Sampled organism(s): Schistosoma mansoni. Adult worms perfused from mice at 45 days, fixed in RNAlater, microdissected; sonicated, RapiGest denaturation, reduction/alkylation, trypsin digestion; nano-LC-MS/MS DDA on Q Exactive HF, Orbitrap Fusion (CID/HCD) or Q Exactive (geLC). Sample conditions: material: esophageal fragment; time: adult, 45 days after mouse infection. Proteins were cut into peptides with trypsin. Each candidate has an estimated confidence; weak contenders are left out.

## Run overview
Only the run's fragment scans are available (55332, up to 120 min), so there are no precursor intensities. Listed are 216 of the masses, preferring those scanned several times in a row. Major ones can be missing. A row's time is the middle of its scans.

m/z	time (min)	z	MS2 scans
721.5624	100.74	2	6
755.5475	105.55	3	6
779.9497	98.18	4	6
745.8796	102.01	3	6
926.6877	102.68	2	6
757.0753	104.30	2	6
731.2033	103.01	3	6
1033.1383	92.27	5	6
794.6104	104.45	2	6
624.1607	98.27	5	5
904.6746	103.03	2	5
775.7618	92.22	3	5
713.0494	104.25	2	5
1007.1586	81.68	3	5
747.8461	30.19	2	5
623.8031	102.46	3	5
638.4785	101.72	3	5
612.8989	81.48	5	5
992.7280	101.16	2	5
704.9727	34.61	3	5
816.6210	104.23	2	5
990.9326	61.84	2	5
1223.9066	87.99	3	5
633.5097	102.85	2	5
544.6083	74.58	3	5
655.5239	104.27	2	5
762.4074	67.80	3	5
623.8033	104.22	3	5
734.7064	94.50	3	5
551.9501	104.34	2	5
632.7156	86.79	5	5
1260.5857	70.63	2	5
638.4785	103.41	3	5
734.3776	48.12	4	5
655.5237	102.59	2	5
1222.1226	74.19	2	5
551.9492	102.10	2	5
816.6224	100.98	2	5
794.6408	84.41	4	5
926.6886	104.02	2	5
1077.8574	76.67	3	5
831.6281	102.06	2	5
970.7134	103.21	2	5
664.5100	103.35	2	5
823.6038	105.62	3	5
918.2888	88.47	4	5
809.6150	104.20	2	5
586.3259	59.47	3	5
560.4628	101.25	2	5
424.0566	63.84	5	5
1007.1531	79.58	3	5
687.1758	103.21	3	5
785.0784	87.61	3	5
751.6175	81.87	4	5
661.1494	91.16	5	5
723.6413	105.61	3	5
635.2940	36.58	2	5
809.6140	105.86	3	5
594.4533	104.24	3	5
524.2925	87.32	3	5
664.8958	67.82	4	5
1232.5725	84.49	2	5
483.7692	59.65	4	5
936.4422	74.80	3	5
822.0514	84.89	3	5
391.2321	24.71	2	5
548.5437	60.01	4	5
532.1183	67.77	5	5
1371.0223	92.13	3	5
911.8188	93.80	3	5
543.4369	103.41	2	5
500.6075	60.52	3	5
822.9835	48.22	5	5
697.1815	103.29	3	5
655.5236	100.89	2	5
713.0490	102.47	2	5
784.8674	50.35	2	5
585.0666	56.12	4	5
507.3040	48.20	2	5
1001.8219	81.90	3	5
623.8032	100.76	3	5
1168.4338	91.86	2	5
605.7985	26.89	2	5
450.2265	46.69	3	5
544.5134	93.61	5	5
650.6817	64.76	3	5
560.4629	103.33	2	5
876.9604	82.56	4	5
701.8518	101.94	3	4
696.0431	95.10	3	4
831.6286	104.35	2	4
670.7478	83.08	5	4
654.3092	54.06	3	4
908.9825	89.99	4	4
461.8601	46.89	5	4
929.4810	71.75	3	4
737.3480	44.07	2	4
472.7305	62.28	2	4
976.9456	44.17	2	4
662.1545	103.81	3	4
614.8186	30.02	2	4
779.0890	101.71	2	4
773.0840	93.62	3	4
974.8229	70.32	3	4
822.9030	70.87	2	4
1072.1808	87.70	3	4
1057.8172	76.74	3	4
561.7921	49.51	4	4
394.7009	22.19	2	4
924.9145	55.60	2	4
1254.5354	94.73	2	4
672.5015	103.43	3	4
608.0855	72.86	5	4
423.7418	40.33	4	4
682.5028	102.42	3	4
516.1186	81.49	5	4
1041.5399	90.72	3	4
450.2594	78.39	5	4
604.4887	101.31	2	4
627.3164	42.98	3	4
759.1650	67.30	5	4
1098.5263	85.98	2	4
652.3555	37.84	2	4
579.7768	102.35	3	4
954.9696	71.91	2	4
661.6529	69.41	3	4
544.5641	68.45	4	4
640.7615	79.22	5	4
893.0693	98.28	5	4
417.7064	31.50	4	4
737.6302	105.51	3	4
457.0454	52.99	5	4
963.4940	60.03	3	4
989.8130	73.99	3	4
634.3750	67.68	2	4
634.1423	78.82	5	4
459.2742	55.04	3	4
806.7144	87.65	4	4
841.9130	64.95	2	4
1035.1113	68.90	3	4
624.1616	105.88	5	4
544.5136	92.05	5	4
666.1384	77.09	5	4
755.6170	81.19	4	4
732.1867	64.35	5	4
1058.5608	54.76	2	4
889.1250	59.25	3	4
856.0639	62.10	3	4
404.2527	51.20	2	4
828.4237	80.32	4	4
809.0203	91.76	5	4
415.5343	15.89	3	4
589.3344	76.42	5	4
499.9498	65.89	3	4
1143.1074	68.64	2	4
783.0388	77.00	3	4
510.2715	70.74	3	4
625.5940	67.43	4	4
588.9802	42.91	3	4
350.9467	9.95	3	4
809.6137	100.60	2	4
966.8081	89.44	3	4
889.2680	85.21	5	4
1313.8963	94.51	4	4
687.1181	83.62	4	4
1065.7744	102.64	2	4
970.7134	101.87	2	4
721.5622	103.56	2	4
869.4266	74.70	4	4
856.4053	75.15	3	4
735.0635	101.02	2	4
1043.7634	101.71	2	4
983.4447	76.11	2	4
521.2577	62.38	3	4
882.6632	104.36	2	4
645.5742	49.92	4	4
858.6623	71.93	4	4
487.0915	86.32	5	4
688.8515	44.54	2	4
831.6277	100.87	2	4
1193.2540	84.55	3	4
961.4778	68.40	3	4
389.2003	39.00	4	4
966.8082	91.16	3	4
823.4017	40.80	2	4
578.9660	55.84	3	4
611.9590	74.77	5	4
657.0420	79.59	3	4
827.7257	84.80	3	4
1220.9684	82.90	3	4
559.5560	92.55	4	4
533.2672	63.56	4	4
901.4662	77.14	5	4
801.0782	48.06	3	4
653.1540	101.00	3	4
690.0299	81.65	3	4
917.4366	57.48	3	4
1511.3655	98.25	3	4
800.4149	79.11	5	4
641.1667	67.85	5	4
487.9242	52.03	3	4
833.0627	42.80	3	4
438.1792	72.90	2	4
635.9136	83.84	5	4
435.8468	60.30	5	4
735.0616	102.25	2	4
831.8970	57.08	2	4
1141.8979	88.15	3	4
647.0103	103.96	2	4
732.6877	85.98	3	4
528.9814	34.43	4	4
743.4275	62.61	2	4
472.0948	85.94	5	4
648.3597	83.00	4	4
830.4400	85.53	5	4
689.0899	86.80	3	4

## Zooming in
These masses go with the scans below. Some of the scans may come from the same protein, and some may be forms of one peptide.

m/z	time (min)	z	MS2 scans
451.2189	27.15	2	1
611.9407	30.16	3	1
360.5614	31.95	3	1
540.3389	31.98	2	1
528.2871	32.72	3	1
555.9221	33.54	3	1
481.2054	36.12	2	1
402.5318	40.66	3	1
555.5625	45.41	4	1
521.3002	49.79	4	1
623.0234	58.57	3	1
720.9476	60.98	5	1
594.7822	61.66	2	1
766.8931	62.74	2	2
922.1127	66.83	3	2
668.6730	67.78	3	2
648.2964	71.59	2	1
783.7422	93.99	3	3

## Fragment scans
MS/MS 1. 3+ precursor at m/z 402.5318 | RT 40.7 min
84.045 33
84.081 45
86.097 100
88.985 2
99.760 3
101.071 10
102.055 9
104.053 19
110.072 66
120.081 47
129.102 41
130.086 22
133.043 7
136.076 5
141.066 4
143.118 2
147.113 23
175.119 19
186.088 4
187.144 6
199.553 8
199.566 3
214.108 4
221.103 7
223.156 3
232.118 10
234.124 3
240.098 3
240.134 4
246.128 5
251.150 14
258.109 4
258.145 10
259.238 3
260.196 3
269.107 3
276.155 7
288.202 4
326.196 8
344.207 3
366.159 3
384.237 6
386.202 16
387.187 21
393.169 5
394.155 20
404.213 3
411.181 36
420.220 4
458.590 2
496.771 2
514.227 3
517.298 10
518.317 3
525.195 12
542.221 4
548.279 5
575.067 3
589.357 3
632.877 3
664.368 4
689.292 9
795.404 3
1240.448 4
Peaks accounted for: immonium E-18 (84.045) | immonium K-17 (84.081) | immonium L/I (86.097) | immonium Q (101.071) | immonium E (102.055) | immonium M (104.053) | immonium H (110.072) | immonium F (120.081) | y1-18 (129.102) | y1-17 (130.086) | a1 (133.043) | y1 (147.113) | int(LH-28) (223.156) | int(QE-18) (240.098) | a2 (246.128) | int(LH) (251.150) | int(QE) (258.109) | y2-18 (258.145) | int(HM) (269.107) | y2 (276.155) | y3-18 (386.202) | y3-17 (387.187) | b3-18 (393.169) | y3 (404.213) | b3 (411.181) | a4 (514.227) | y4 (517.298) | b4 (542.221) | y5 (664.368) | b5 (689.292) | y6 (795.404)
Putative IDs:
- C[+57.0215]LHMFLQEK, probability 99%

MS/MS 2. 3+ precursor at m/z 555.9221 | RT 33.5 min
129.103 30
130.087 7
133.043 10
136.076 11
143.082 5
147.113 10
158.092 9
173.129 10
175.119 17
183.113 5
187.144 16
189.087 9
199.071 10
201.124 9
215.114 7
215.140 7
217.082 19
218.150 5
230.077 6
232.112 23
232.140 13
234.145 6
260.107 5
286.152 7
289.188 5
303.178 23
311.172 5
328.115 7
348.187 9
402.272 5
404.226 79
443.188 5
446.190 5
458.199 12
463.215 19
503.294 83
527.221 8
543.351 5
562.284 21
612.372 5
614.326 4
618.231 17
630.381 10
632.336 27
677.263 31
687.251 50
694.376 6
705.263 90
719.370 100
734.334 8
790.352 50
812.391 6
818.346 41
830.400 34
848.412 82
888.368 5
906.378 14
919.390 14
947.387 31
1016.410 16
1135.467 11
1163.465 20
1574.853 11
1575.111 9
Peaks accounted for: immonium C(cam) (133.043) | y1-17 (158.092) | int(SI-28) (173.129) | y1 (175.119) | int(SI-18) (183.113) | int(ES-28) (189.087) | int(ES-18) (199.071) | int(SI) (201.124) | y2-17 (215.114) | int(ES) (217.082) | y2 (232.140) | y3-17 (286.152) | y3 (303.178) | y4 (404.226) | b4 (458.199) | y5 (503.294) | y6-18 (614.326) | b5 (618.231) | y6 (632.336) | a6 (677.263) | b6-18 (687.251) | b6 (705.263) | y7 (719.370) | a7 (790.352) | b7 (818.346) | y8-18 (830.400) | y8 (848.412) | a8 (919.390) | b8 (947.387) | b9-18 (1016.410) | a10 (1135.467) | b10 (1163.465)
Putative IDs:
- GRDEC[+57.0215]SIESEVTAGR, probability 99%

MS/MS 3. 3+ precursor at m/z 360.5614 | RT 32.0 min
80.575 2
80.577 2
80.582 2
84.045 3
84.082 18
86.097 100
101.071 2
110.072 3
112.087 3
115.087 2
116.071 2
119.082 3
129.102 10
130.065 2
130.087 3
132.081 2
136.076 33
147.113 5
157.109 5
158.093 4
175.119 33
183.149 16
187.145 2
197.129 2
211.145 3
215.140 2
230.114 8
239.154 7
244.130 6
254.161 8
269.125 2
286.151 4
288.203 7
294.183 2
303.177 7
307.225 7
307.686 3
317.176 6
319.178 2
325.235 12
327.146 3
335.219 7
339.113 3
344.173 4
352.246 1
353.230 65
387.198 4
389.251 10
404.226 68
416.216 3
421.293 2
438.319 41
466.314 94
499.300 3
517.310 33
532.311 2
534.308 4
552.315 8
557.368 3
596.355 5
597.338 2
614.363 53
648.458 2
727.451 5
Peaks accounted for: immonium Q-17 (84.045) | immonium L/I (86.097) | immonium Q (101.071) | immonium R-17 (112.087) | y1-18 (157.109) | y1-17 (158.093) | y1 (175.119) | int(LP-28) (183.149) | int(IT-28) (187.145) | int(PV) (197.129) | int(LP) (211.145) | int(IT) (215.140) | int(TQ) (230.114) | b2 (254.161) | y2-17 (286.151) | y2 (303.177) | y5(2+) (307.686) | a3 (325.235) | b3-18 (335.219) | b3 (353.230) | y3-17 (387.198) | b7(2+) (389.251) | y3 (404.226) | a4 (438.319) | b4 (466.314) | y4-18 (499.300) | y4 (517.310) | y5-18 (596.355) | y5-17 (597.338) | y5 (614.363) | y6 (727.451)
Putative IDs:
- RPVLPITQR, probability 99%

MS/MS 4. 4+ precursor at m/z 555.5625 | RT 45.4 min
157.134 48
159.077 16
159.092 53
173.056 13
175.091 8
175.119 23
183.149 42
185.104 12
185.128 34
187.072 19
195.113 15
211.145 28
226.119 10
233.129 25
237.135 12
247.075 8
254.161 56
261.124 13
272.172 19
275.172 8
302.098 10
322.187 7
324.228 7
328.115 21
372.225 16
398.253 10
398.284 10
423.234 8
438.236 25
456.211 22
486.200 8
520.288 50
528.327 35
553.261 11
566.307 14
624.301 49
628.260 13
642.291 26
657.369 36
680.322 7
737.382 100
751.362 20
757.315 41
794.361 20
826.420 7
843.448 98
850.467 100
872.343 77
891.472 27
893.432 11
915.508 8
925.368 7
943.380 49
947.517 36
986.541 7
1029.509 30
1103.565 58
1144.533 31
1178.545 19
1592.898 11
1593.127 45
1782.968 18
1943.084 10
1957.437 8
Peaks accounted for: a2 (157.134) | y1 (175.119) | b2 (185.128) | y2 (322.187) | y3 (423.234) | y4 (520.288) | int(PRPASG) (566.307) | y5 (680.322) | y6 (794.361) | b16(2+) (850.467) | y16(2+) (891.472) | y7 (893.432) | y9 (1103.565)
Putative IDs:
- IAPRPASGPLRPIVNC[+57.0215]PTFR, probability 99%
Further peaks fit a co-eluting peptide: KPDDWDDAMDGEWERPQK, charge 4, m/z 555.24; its peaks: y2 (275.172) | y3 (372.225) | b4 (456.211) | y4 (528.327) | b5 (642.291) | y5 (657.369) | b6 (757.315) | y6 (843.448) | b7 (872.343) | b8 (943.380) | y8 (1029.509) | y9 (1144.533)

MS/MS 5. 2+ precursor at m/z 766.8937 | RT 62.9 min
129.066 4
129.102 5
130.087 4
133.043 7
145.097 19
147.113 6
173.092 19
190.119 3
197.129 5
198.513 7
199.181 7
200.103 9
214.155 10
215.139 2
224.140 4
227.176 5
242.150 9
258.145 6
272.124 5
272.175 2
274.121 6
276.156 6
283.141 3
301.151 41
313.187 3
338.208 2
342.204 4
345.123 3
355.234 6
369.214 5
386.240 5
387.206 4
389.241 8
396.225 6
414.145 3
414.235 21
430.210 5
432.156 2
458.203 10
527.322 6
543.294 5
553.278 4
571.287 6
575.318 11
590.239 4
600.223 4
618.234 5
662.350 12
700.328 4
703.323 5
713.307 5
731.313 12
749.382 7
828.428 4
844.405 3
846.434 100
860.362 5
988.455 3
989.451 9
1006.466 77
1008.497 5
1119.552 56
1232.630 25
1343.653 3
Peaks accounted for: y1-18 (129.102) | y1-17 (130.087) | immonium C(cam) (133.043) | a2 (145.097) | y1 (147.113) | b2 (173.092) | int(LL-28) (199.181) | int(AQ) (200.103) | int(QL-28) (214.155) | int(LL) (227.176) | int(QL) (242.150) | y2-18 (258.145) | int(PSS) (272.124) | int(LC[+57.0215]) (274.121) | y2 (276.156) | b3-18 (283.141) | b3 (301.151) | int(AQL) (313.187) | int(C[+57.0215]PS) (345.123) | int(QLL) (355.234) | a4 (386.240) | int(LLC[+57.0215]) (387.206) | y3 (389.241) | b4-18 (396.225) | b4 (414.235) | int(C[+57.0215]PSS) (432.156) | int(PSSW) (458.203) | b5 (527.322) | int(PSSWI) (571.287) | y4 (575.318) | y5 (662.350) | int(PSSWIE) (700.328) | y6 (749.382) | y7-18 (828.428) | y7 (846.434) | y8-18 (988.455) | y8-17 (989.451) | y8 (1006.466) | y9 (1119.552) | y10 (1232.630) | y11-17 (1343.653)
Putative IDs:
- TAQLLC[+57.0215]PSSWIEK, probability 99%

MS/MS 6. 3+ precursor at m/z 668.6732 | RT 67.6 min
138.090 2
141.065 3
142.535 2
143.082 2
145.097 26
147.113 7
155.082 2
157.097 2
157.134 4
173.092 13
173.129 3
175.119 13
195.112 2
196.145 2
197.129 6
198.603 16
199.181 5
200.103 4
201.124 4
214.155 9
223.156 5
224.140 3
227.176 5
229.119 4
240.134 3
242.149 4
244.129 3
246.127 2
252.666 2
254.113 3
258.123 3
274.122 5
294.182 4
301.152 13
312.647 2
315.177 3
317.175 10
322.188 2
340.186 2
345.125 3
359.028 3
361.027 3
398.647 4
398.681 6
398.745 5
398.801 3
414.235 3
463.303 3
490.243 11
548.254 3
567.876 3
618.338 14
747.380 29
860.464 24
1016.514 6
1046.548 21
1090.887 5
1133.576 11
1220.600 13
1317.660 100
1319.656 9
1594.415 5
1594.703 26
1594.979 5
Against scan 5, the neutral mass is about 471.22 Da heavier. Recurring here: scan 5's b2, b3 and b4. Shifted by that mass: scan 5's y1 to 618.338 (y4 here), y2 to 747.380 (y5 here), y3 to 860.464 (y6 here), y4 to 1046.548 (y7 here), y5 to 1133.576 (y8 here).
Peaks accounted for: a2 (145.097) | b2-18 (155.082) | b2 (173.092) | y1 (175.119) | int(LL-28) (199.181) | int(AQ) (200.103) | int(QL-28) (214.155) | int(LL) (227.176) | int(QL) (242.149) | int(LC[+57.0215]-28) (246.127) | int(LC[+57.0215]) (274.122) | b3 (301.152) | int(C[+57.0215]PS) (345.125) | b4 (414.235) | y3 (490.243) | y4 (618.338) | y5 (747.380) | y6 (860.464) | y7 (1046.548) | y8 (1133.576) | y9 (1220.600) | y10 (1317.660)
Putative IDs:
- TAQLLC[+57.0215]PSSWIEKWER, probability 99%

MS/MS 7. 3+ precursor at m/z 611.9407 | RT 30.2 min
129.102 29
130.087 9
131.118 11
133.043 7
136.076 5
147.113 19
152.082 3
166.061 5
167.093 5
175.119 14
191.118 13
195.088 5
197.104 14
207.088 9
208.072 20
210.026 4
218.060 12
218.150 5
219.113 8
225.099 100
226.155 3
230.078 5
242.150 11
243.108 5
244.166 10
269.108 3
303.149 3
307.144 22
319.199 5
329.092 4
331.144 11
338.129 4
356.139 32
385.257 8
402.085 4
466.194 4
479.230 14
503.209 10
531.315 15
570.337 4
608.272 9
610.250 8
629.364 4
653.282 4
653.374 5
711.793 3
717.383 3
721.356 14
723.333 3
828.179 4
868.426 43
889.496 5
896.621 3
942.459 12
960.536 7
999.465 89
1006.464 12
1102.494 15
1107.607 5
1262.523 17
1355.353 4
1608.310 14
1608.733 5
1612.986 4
Peaks accounted for: y1-18 (129.102) | y1-17 (130.087) | immonium C(cam) (133.043) | y1 (147.113) | b2 (242.150) | y2 (307.144) | y5 (610.250) | y6 (723.333) | y11 (1102.494) | y12 (1262.523)
Putative IDs:
- IQC[+57.0215]GIC[+57.0215]GGAGHLSTDC[+57.0215]K, probability 90%

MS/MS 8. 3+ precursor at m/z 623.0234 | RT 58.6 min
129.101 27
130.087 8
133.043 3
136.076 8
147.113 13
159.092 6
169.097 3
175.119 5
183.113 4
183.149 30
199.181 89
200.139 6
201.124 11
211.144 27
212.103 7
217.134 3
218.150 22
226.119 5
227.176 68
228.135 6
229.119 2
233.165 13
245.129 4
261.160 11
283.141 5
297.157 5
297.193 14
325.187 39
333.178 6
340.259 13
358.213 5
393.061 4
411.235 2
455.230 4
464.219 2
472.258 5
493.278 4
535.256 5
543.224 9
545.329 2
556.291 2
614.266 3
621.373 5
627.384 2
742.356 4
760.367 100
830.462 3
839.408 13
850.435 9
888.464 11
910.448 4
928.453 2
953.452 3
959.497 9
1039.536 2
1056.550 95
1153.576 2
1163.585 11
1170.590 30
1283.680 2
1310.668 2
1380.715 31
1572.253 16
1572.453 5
Peaks accounted for: y1-18 (129.101) | y1-17 (130.087) | y1 (147.113) | int(PA) (169.097) | int(PL-28) (183.149) | a2 (199.181) | y2-18 (200.139) | y2-17 (201.124) | int(PL) (211.144) | int(NP) (212.103) | int(FP-28) (217.134) | y2 (218.150) | int(PQ) (226.119) | b2 (227.176) | int(LN) (228.135) | int(LF-28) (233.165) | int(FP) (245.129) | int(LF) (261.160) | int(NPA) (283.141) | int(PQA) (297.157) | int(PAK) (297.193) | int(PLN) (325.187) | y3 (333.178) | b3 (340.259) | int(LFP) (358.213) | int(NPAK) (411.235) | y4 (464.219) | int(FPLN) (472.258) | int(PLNPA) (493.278) | y5 (535.256) | int(PQAMD) (543.224) | int(PLNPAK) (621.373) | y7-18 (742.356) | y7 (760.367) | y8 (888.464) | y9 (959.497) | y10 (1056.550) | y11-17 (1153.576) | y11 (1170.590) | y12 (1283.680)
Putative IDs:
- LILFPLNPAKPQAMDAK, probability 99%

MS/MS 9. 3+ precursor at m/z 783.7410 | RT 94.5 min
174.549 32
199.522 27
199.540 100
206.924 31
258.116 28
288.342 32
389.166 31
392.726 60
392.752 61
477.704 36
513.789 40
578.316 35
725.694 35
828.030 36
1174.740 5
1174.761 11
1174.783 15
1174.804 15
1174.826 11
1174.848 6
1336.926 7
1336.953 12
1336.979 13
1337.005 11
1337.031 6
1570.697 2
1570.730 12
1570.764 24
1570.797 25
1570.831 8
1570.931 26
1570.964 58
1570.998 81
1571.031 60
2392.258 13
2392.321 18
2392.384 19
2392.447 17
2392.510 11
Peaks accounted for: none made
Putative IDs: none found

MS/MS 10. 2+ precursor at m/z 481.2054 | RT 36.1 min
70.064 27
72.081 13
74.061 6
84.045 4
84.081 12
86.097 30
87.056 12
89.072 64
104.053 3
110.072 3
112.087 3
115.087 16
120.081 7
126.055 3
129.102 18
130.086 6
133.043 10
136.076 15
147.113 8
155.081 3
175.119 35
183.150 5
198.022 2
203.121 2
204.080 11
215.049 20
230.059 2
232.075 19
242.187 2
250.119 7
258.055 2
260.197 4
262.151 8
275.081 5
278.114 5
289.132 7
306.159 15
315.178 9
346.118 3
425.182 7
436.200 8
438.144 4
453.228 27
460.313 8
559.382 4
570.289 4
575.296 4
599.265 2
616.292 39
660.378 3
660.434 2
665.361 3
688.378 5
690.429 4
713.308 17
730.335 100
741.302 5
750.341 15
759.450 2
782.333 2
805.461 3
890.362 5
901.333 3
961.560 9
Peaks accounted for: immonium N (87.056) | immonium M (104.053) | immonium R-17 (112.087) | immonium F (120.081) | immonium C(cam) (133.043) | immonium Y (136.076) | y1 (175.119) | a2 (204.080) | b2 (232.075) | int(NY-28) (250.119) | int(C[+57.0215]N) (275.081) | int(NY) (278.114) | y2-17 (289.132) | y2 (306.159) | b3 (346.118) | int(NYF) (425.182) | y3-17 (436.200) | int(C[+57.0215]NY) (438.144) | y3 (453.228) | y4-17 (599.265) | y4 (616.292) | y5-17 (713.308) | y5 (730.335) | y6 (890.362)
Putative IDs:
- AC[+57.0215]NYFMR, probability 99%

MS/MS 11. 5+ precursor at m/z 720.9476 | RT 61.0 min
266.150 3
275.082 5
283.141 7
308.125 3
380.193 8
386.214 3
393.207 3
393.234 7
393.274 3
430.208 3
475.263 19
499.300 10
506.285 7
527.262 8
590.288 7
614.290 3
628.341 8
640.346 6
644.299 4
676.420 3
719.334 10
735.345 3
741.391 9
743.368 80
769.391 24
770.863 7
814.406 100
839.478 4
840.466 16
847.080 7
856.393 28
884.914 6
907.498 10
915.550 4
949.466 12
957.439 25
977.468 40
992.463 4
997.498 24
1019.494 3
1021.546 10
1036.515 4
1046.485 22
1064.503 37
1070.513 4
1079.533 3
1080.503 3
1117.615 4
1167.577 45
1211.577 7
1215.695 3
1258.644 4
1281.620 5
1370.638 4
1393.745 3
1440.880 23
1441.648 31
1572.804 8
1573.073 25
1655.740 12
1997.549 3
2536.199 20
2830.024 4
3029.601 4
Peaks accounted for: int(PPA) (266.150) | int(C[+57.0215]N) (275.082) | int(PAN) (283.141) | int(PPAN) (380.193) | b3 (386.214) | int(PANF) (430.208) | y4 (475.263) | b4 (499.300) | int(PPANF) (527.262) | y5 (590.288) | b5 (628.341) | int(PPANFL) (640.346) | y6 (719.334) | b6 (743.368) | y13(2+) (770.863) | b7 (814.406) | y7 (856.393) | y15(2+) (884.914) | y8 (957.439) | b8 (977.468) | b9-18 (1046.485) | b9 (1064.503) | y9 (1070.513) | y10 (1167.577) | y21-18(2+) (1211.577) | y11 (1281.620) | y12 (1441.648) | y14 (1655.740)
Putative IDs:
- RQTIEDAYSPPANFLEIDVC[+57.0215]NPLTHEDGKDR, probability 99%

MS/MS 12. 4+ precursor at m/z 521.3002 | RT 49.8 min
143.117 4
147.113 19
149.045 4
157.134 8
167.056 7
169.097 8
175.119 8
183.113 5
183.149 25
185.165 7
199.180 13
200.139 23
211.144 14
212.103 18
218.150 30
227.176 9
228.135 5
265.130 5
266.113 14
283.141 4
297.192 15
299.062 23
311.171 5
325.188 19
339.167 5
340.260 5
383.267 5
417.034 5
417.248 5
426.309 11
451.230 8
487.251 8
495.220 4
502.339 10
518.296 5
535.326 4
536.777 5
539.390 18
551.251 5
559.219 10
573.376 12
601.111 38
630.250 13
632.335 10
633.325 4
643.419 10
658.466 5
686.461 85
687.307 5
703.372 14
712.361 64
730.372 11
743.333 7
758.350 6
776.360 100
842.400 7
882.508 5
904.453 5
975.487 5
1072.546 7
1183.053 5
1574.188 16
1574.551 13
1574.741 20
Compared with scan 8, this peptide measures about 215.12 Da heavier. The peaks in common include that scan's y1 and y2. Moved by the same mass: scan 8's y7 to 975.487 (y9 here).
Peaks accounted for: y1 (147.113) | b2-17 (183.113) | b2 (200.139) | y2 (218.150) | int(NPA) (283.141) | int(PAK) (297.192) | int(PLN) (325.188) | int(LIL) (340.260) | b4 (426.309) | y5-64 (487.251) | y10(2+) (536.777) | b5 (539.390) | y5 (551.251) | int(PQAM[+15.9949]D) (559.219) | a6 (658.466) | b6 (686.461) | y7-64 (712.361) | y7-18 (758.350) | y7 (776.360) | y8 (904.453) | y9 (975.487) | y10 (1072.546)
Putative IDs:
- AKLILFPLNPAKPQAM[+15.9949]DAK, probability 99%

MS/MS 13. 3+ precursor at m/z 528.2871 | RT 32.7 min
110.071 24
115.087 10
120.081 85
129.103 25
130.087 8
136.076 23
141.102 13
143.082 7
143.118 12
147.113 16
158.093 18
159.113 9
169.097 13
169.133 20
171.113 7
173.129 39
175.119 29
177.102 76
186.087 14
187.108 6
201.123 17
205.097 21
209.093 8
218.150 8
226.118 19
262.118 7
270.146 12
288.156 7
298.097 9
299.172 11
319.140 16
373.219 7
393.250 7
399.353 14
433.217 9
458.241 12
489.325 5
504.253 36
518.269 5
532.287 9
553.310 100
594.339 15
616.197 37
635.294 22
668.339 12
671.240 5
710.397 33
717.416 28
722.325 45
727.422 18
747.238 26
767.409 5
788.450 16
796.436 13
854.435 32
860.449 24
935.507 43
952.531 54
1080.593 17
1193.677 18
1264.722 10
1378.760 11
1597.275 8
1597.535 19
Peaks accounted for: immonium F (120.081) | y1-17 (158.093) | y1 (175.119) | a2 (177.102) | b2 (205.097) | int(NAL) (299.172) | b3 (319.140) | y3 (373.219) | y9-17(2+) (532.287) | int(PTRPT) (553.310) | y6-17 (710.397) | y6 (727.422) | y8-17 (935.507) | y8 (952.531) | y9 (1080.593) | y10 (1193.677) | y11 (1264.722) | y12 (1378.760)
Putative IDs:
- GFNALQPQPTRPTR, probability 99%

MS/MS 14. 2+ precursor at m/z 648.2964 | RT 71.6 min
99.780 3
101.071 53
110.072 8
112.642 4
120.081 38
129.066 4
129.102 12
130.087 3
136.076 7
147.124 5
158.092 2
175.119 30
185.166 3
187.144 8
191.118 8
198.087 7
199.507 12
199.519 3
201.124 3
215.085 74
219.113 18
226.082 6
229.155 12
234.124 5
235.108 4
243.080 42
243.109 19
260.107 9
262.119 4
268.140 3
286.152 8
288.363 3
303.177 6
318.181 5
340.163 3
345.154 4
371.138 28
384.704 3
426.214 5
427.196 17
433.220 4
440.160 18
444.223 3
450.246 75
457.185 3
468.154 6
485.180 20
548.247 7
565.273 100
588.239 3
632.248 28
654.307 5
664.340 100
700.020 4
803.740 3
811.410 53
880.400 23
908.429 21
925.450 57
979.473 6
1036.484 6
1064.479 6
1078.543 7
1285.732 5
Peaks accounted for: immonium Q (101.071) | immonium F (120.081) | y1-17 (158.092) | y1 (175.119) | int(Q[-17.0265]N-28) (198.087) | int(Q[-17.0265]N) (226.082) | int(NF-28) (234.124) | b2 (260.107) | int(NF) (262.119) | y2-17 (286.152) | y2 (303.177) | b3 (371.138) | y3-17 (433.220) | y3 (450.246) | a4 (457.185) | b4-17 (468.154) | b4 (485.180) | y4-17 (548.247) | y4 (565.273) | b5 (632.248) | y5 (664.340) | y6 (811.410) | y7-17 (908.429) | y7 (925.450) | y8 (1036.484)
Putative IDs:
- C[+57.0215]VQ[-17.0265]NFVDFQR, probability 70%

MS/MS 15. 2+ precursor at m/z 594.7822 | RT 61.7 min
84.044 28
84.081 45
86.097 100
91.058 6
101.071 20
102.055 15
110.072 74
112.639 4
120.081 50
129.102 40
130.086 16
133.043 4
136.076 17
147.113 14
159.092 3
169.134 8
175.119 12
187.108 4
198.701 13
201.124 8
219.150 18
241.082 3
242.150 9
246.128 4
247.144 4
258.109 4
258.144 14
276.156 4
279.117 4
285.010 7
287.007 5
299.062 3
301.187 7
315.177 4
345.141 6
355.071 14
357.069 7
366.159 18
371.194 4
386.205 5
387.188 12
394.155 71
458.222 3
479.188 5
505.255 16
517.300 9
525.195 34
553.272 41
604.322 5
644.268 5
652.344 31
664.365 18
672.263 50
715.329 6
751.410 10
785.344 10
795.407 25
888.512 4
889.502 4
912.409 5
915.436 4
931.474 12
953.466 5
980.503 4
Relative to scan 1, this peptide measures about 17.02 Da lighter. Shared peaks include that scan's y1, y2, y4, y5 and y6. Shifted by that mass: scan 1's b3 to 394.155, b4 to 525.195, b5 to 672.263.
Peaks accounted for: immonium E-18 (84.044) | immonium K-17 (84.081) | immonium L/I (86.097) | immonium Q (101.071) | immonium E (102.055) | immonium H (110.072) | immonium F (120.081) | y1-18 (129.102) | y1-17 (130.086) | y1 (147.113) | int(LQ) (242.150) | int(QE) (258.109) | y2-18 (258.144) | y2 (276.156) | int(MF) (279.117) | a3 (366.159) | int(LQE) (371.194) | y3-18 (386.205) | y3-17 (387.188) | b3 (394.155) | y7-17(2+) (458.222) | y4 (517.300) | b4 (525.195) | a5 (644.268) | y5 (664.365) | b5 (672.263) | b6 (785.344) | y6 (795.407) | y7-17 (915.436)
Putative IDs:
- C[+39.9949]LHMFLQEK, probability 70%

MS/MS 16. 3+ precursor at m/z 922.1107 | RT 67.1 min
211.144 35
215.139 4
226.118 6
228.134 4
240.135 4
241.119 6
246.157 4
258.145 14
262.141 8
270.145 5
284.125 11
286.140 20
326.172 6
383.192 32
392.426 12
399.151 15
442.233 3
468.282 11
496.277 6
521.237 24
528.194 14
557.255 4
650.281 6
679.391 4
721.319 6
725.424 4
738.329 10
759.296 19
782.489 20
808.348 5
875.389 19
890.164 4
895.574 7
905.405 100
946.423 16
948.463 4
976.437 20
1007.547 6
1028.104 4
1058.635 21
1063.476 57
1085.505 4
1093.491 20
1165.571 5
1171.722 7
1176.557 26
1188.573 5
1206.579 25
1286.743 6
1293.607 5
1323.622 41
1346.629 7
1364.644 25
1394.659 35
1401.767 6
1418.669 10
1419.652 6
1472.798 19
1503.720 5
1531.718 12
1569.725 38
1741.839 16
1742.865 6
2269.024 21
Peaks accounted for: int(LP) (211.144) | a3 (258.145) | y2 (262.141) | int(PGE) (284.125) | b3 (286.140) | b4 (383.192) | int(PGED) (399.151) | a5 (468.282) | b5 (496.277) | y4 (521.237) | int(PGEDE) (528.194) | y5 (650.281) | int(PLHAFI) (679.391) | y6 (721.319) | y7 (808.348) | y8 (905.405) | y9 (976.437) | y10 (1063.476) | y11 (1176.557) | y12 (1323.622) | y13 (1394.659) | y14 (1531.718) | y16 (1741.839) | y21 (2269.024)
Putative IDs:
- DGLPLPGEDEPLHAFISAPSAEC[+57.0215]VDK, probability 99%

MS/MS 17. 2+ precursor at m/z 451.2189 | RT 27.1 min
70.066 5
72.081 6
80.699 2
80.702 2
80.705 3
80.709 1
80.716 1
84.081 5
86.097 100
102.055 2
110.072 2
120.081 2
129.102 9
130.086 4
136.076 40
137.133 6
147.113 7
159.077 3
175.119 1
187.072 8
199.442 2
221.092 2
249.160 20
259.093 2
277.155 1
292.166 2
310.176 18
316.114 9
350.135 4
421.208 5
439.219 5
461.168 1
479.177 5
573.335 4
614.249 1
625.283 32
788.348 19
Peaks accounted for: immonium K-17 (84.081) | immonium L/I (86.097) | immonium E (102.055) | y1-18 (129.102) | y1-17 (130.086) | immonium Y (136.076) | y1 (147.113) | int(GE-28) (159.077) | int(GE) (187.072) | int(YG) (221.092) | a2 (249.160) | int(EE) (259.093) | b2 (277.155) | y2-18 (292.166) | y2 (310.176) | int(GEE) (316.114) | int(YGE) (350.135) | y3-18 (421.208) | y3 (439.219) | int(YGEE) (479.177) | y5 (625.283) | y6 (788.348)
Putative IDs:
- IYGEEYK, probability 99%

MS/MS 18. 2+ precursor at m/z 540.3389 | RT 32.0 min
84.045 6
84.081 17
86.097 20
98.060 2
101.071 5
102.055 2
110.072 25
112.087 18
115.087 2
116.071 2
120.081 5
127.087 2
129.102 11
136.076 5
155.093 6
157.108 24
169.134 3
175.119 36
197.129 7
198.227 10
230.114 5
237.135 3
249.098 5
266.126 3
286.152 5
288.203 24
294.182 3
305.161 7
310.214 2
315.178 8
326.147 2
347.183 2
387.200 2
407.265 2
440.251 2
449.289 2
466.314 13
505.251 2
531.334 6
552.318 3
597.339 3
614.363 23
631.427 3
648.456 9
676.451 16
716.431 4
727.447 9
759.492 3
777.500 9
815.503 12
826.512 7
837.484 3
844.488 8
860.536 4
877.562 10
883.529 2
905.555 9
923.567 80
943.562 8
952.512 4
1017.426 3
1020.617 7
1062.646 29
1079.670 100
Same neutral mass as scan 3, in a different charge state and at about the same time. Recurring here: that scan's b4, y1, y5 and y6.
Peaks accounted for: immonium Q-17 (84.045) | immonium L/I (86.097) | immonium Q (101.071) | immonium R-17 (112.087) | y1-18 (157.108) | y1 (175.119) | b2-17 (237.135) | y2-17 (286.152) | int(PVL) (310.214) | y3-17 (387.200) | int(PVLP) (407.265) | int(PITQ) (440.251) | b4-17 (449.289) | b4 (466.314) | precursor-18(2+) (531.334) | y5-17 (597.339) | y5 (614.363) | a6 (648.456) | b6 (676.451) | y6 (727.447) | b7-18 (759.492) | b7 (777.500) | y7 (826.512) | a8 (877.562) | b8 (905.555) | y8 (923.567) | precursor (1079.670)
Putative IDs:
- RPVLPITQR, probability 99%

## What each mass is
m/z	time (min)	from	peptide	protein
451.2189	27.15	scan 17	IYGEEYK	Putative cytochrome C oxidase polypeptide vib (C4Q820)
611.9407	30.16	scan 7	IQC[+57.0215]GIC[+57.0215]GGAGHLSTDC[+57.0215]K	Branchpoint-bridging protein (G4VNH1)
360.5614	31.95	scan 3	RPVLPITQR	RPL13
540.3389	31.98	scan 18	RPVLPITQR	RPL13
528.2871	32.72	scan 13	GFNALQPQPTRPTR	Branchpoint-bridging protein (G4VNH1)
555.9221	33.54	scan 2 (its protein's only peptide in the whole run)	GRDEC[+57.0215]SIESEVTAGR	cb1.1 (rests on one peptide)
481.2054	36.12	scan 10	AC[+57.0215]NYFMR	Putative cytochrome C oxidase polypeptide vib (C4Q820)
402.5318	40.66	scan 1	C[+57.0215]LHMFLQEK	Sorting nexin-3 (G4VLM8)
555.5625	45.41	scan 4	IAPRPASGPLRPIVNC[+57.0215]PTFR	RPL13
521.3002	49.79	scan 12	AKLILFPLNPAKPQAM[+15.9949]DAK	RPL13
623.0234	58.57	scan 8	LILFPLNPAKPQAMDAK	RPL13
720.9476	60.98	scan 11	RQTIEDAYSPPANFLEIDVC[+57.0215]NPLTHEDGKDR	Sorting nexin-3 (G4VLM8)
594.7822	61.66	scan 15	C[+39.9949]LHMFLQEK (uncertain)	Sorting nexin-3 (G4VLM8), if the peptide is right
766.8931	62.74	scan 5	TAQLLC[+57.0215]PSSWIEK	Putative cytochrome C oxidase polypeptide vib (C4Q820)
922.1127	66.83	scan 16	DGLPLPGEDEPLHAFISAPSAEC[+57.0215]VDK	Branchpoint-bridging protein (G4VNH1)
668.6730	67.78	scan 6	TAQLLC[+57.0215]PSSWIEKWER	Putative cytochrome C oxidase polypeptide vib (C4Q820)
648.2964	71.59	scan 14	C[+57.0215]VQ[-17.0265]NFVDFQR (uncertain)	Putative cytochrome C oxidase polypeptide vib (C4Q820), if the peptide is right
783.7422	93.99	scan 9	no label	-

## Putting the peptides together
- Scans 1 and 11: 2 peptides of Sorting nexin-3 (G4VLM8). These scans cover residues 19-49 and 144-152 of its 166 residues. Scan 15 may belong here too.
- Scans 3, 4, 8, 12 and 18: 4 peptides of Large ribosomal subunit protein eL13 (RPL13, Q95043). These scans cover residues 45-64, 121-139 and 151-159 of its 184 residues.
- Scans 5, 6, 10 and 17: 4 peptides of Putative cytochrome C oxidase polypeptide vib (C4Q820). These scans cover residues 54-83 of its 94 residues. Scan 14 may belong here too.
- Scans 7, 13 and 16: 3 peptides of Branchpoint-bridging protein (G4VNH1). These scans cover residues 207-232, 292-308 and 355-368 of its 540 residues.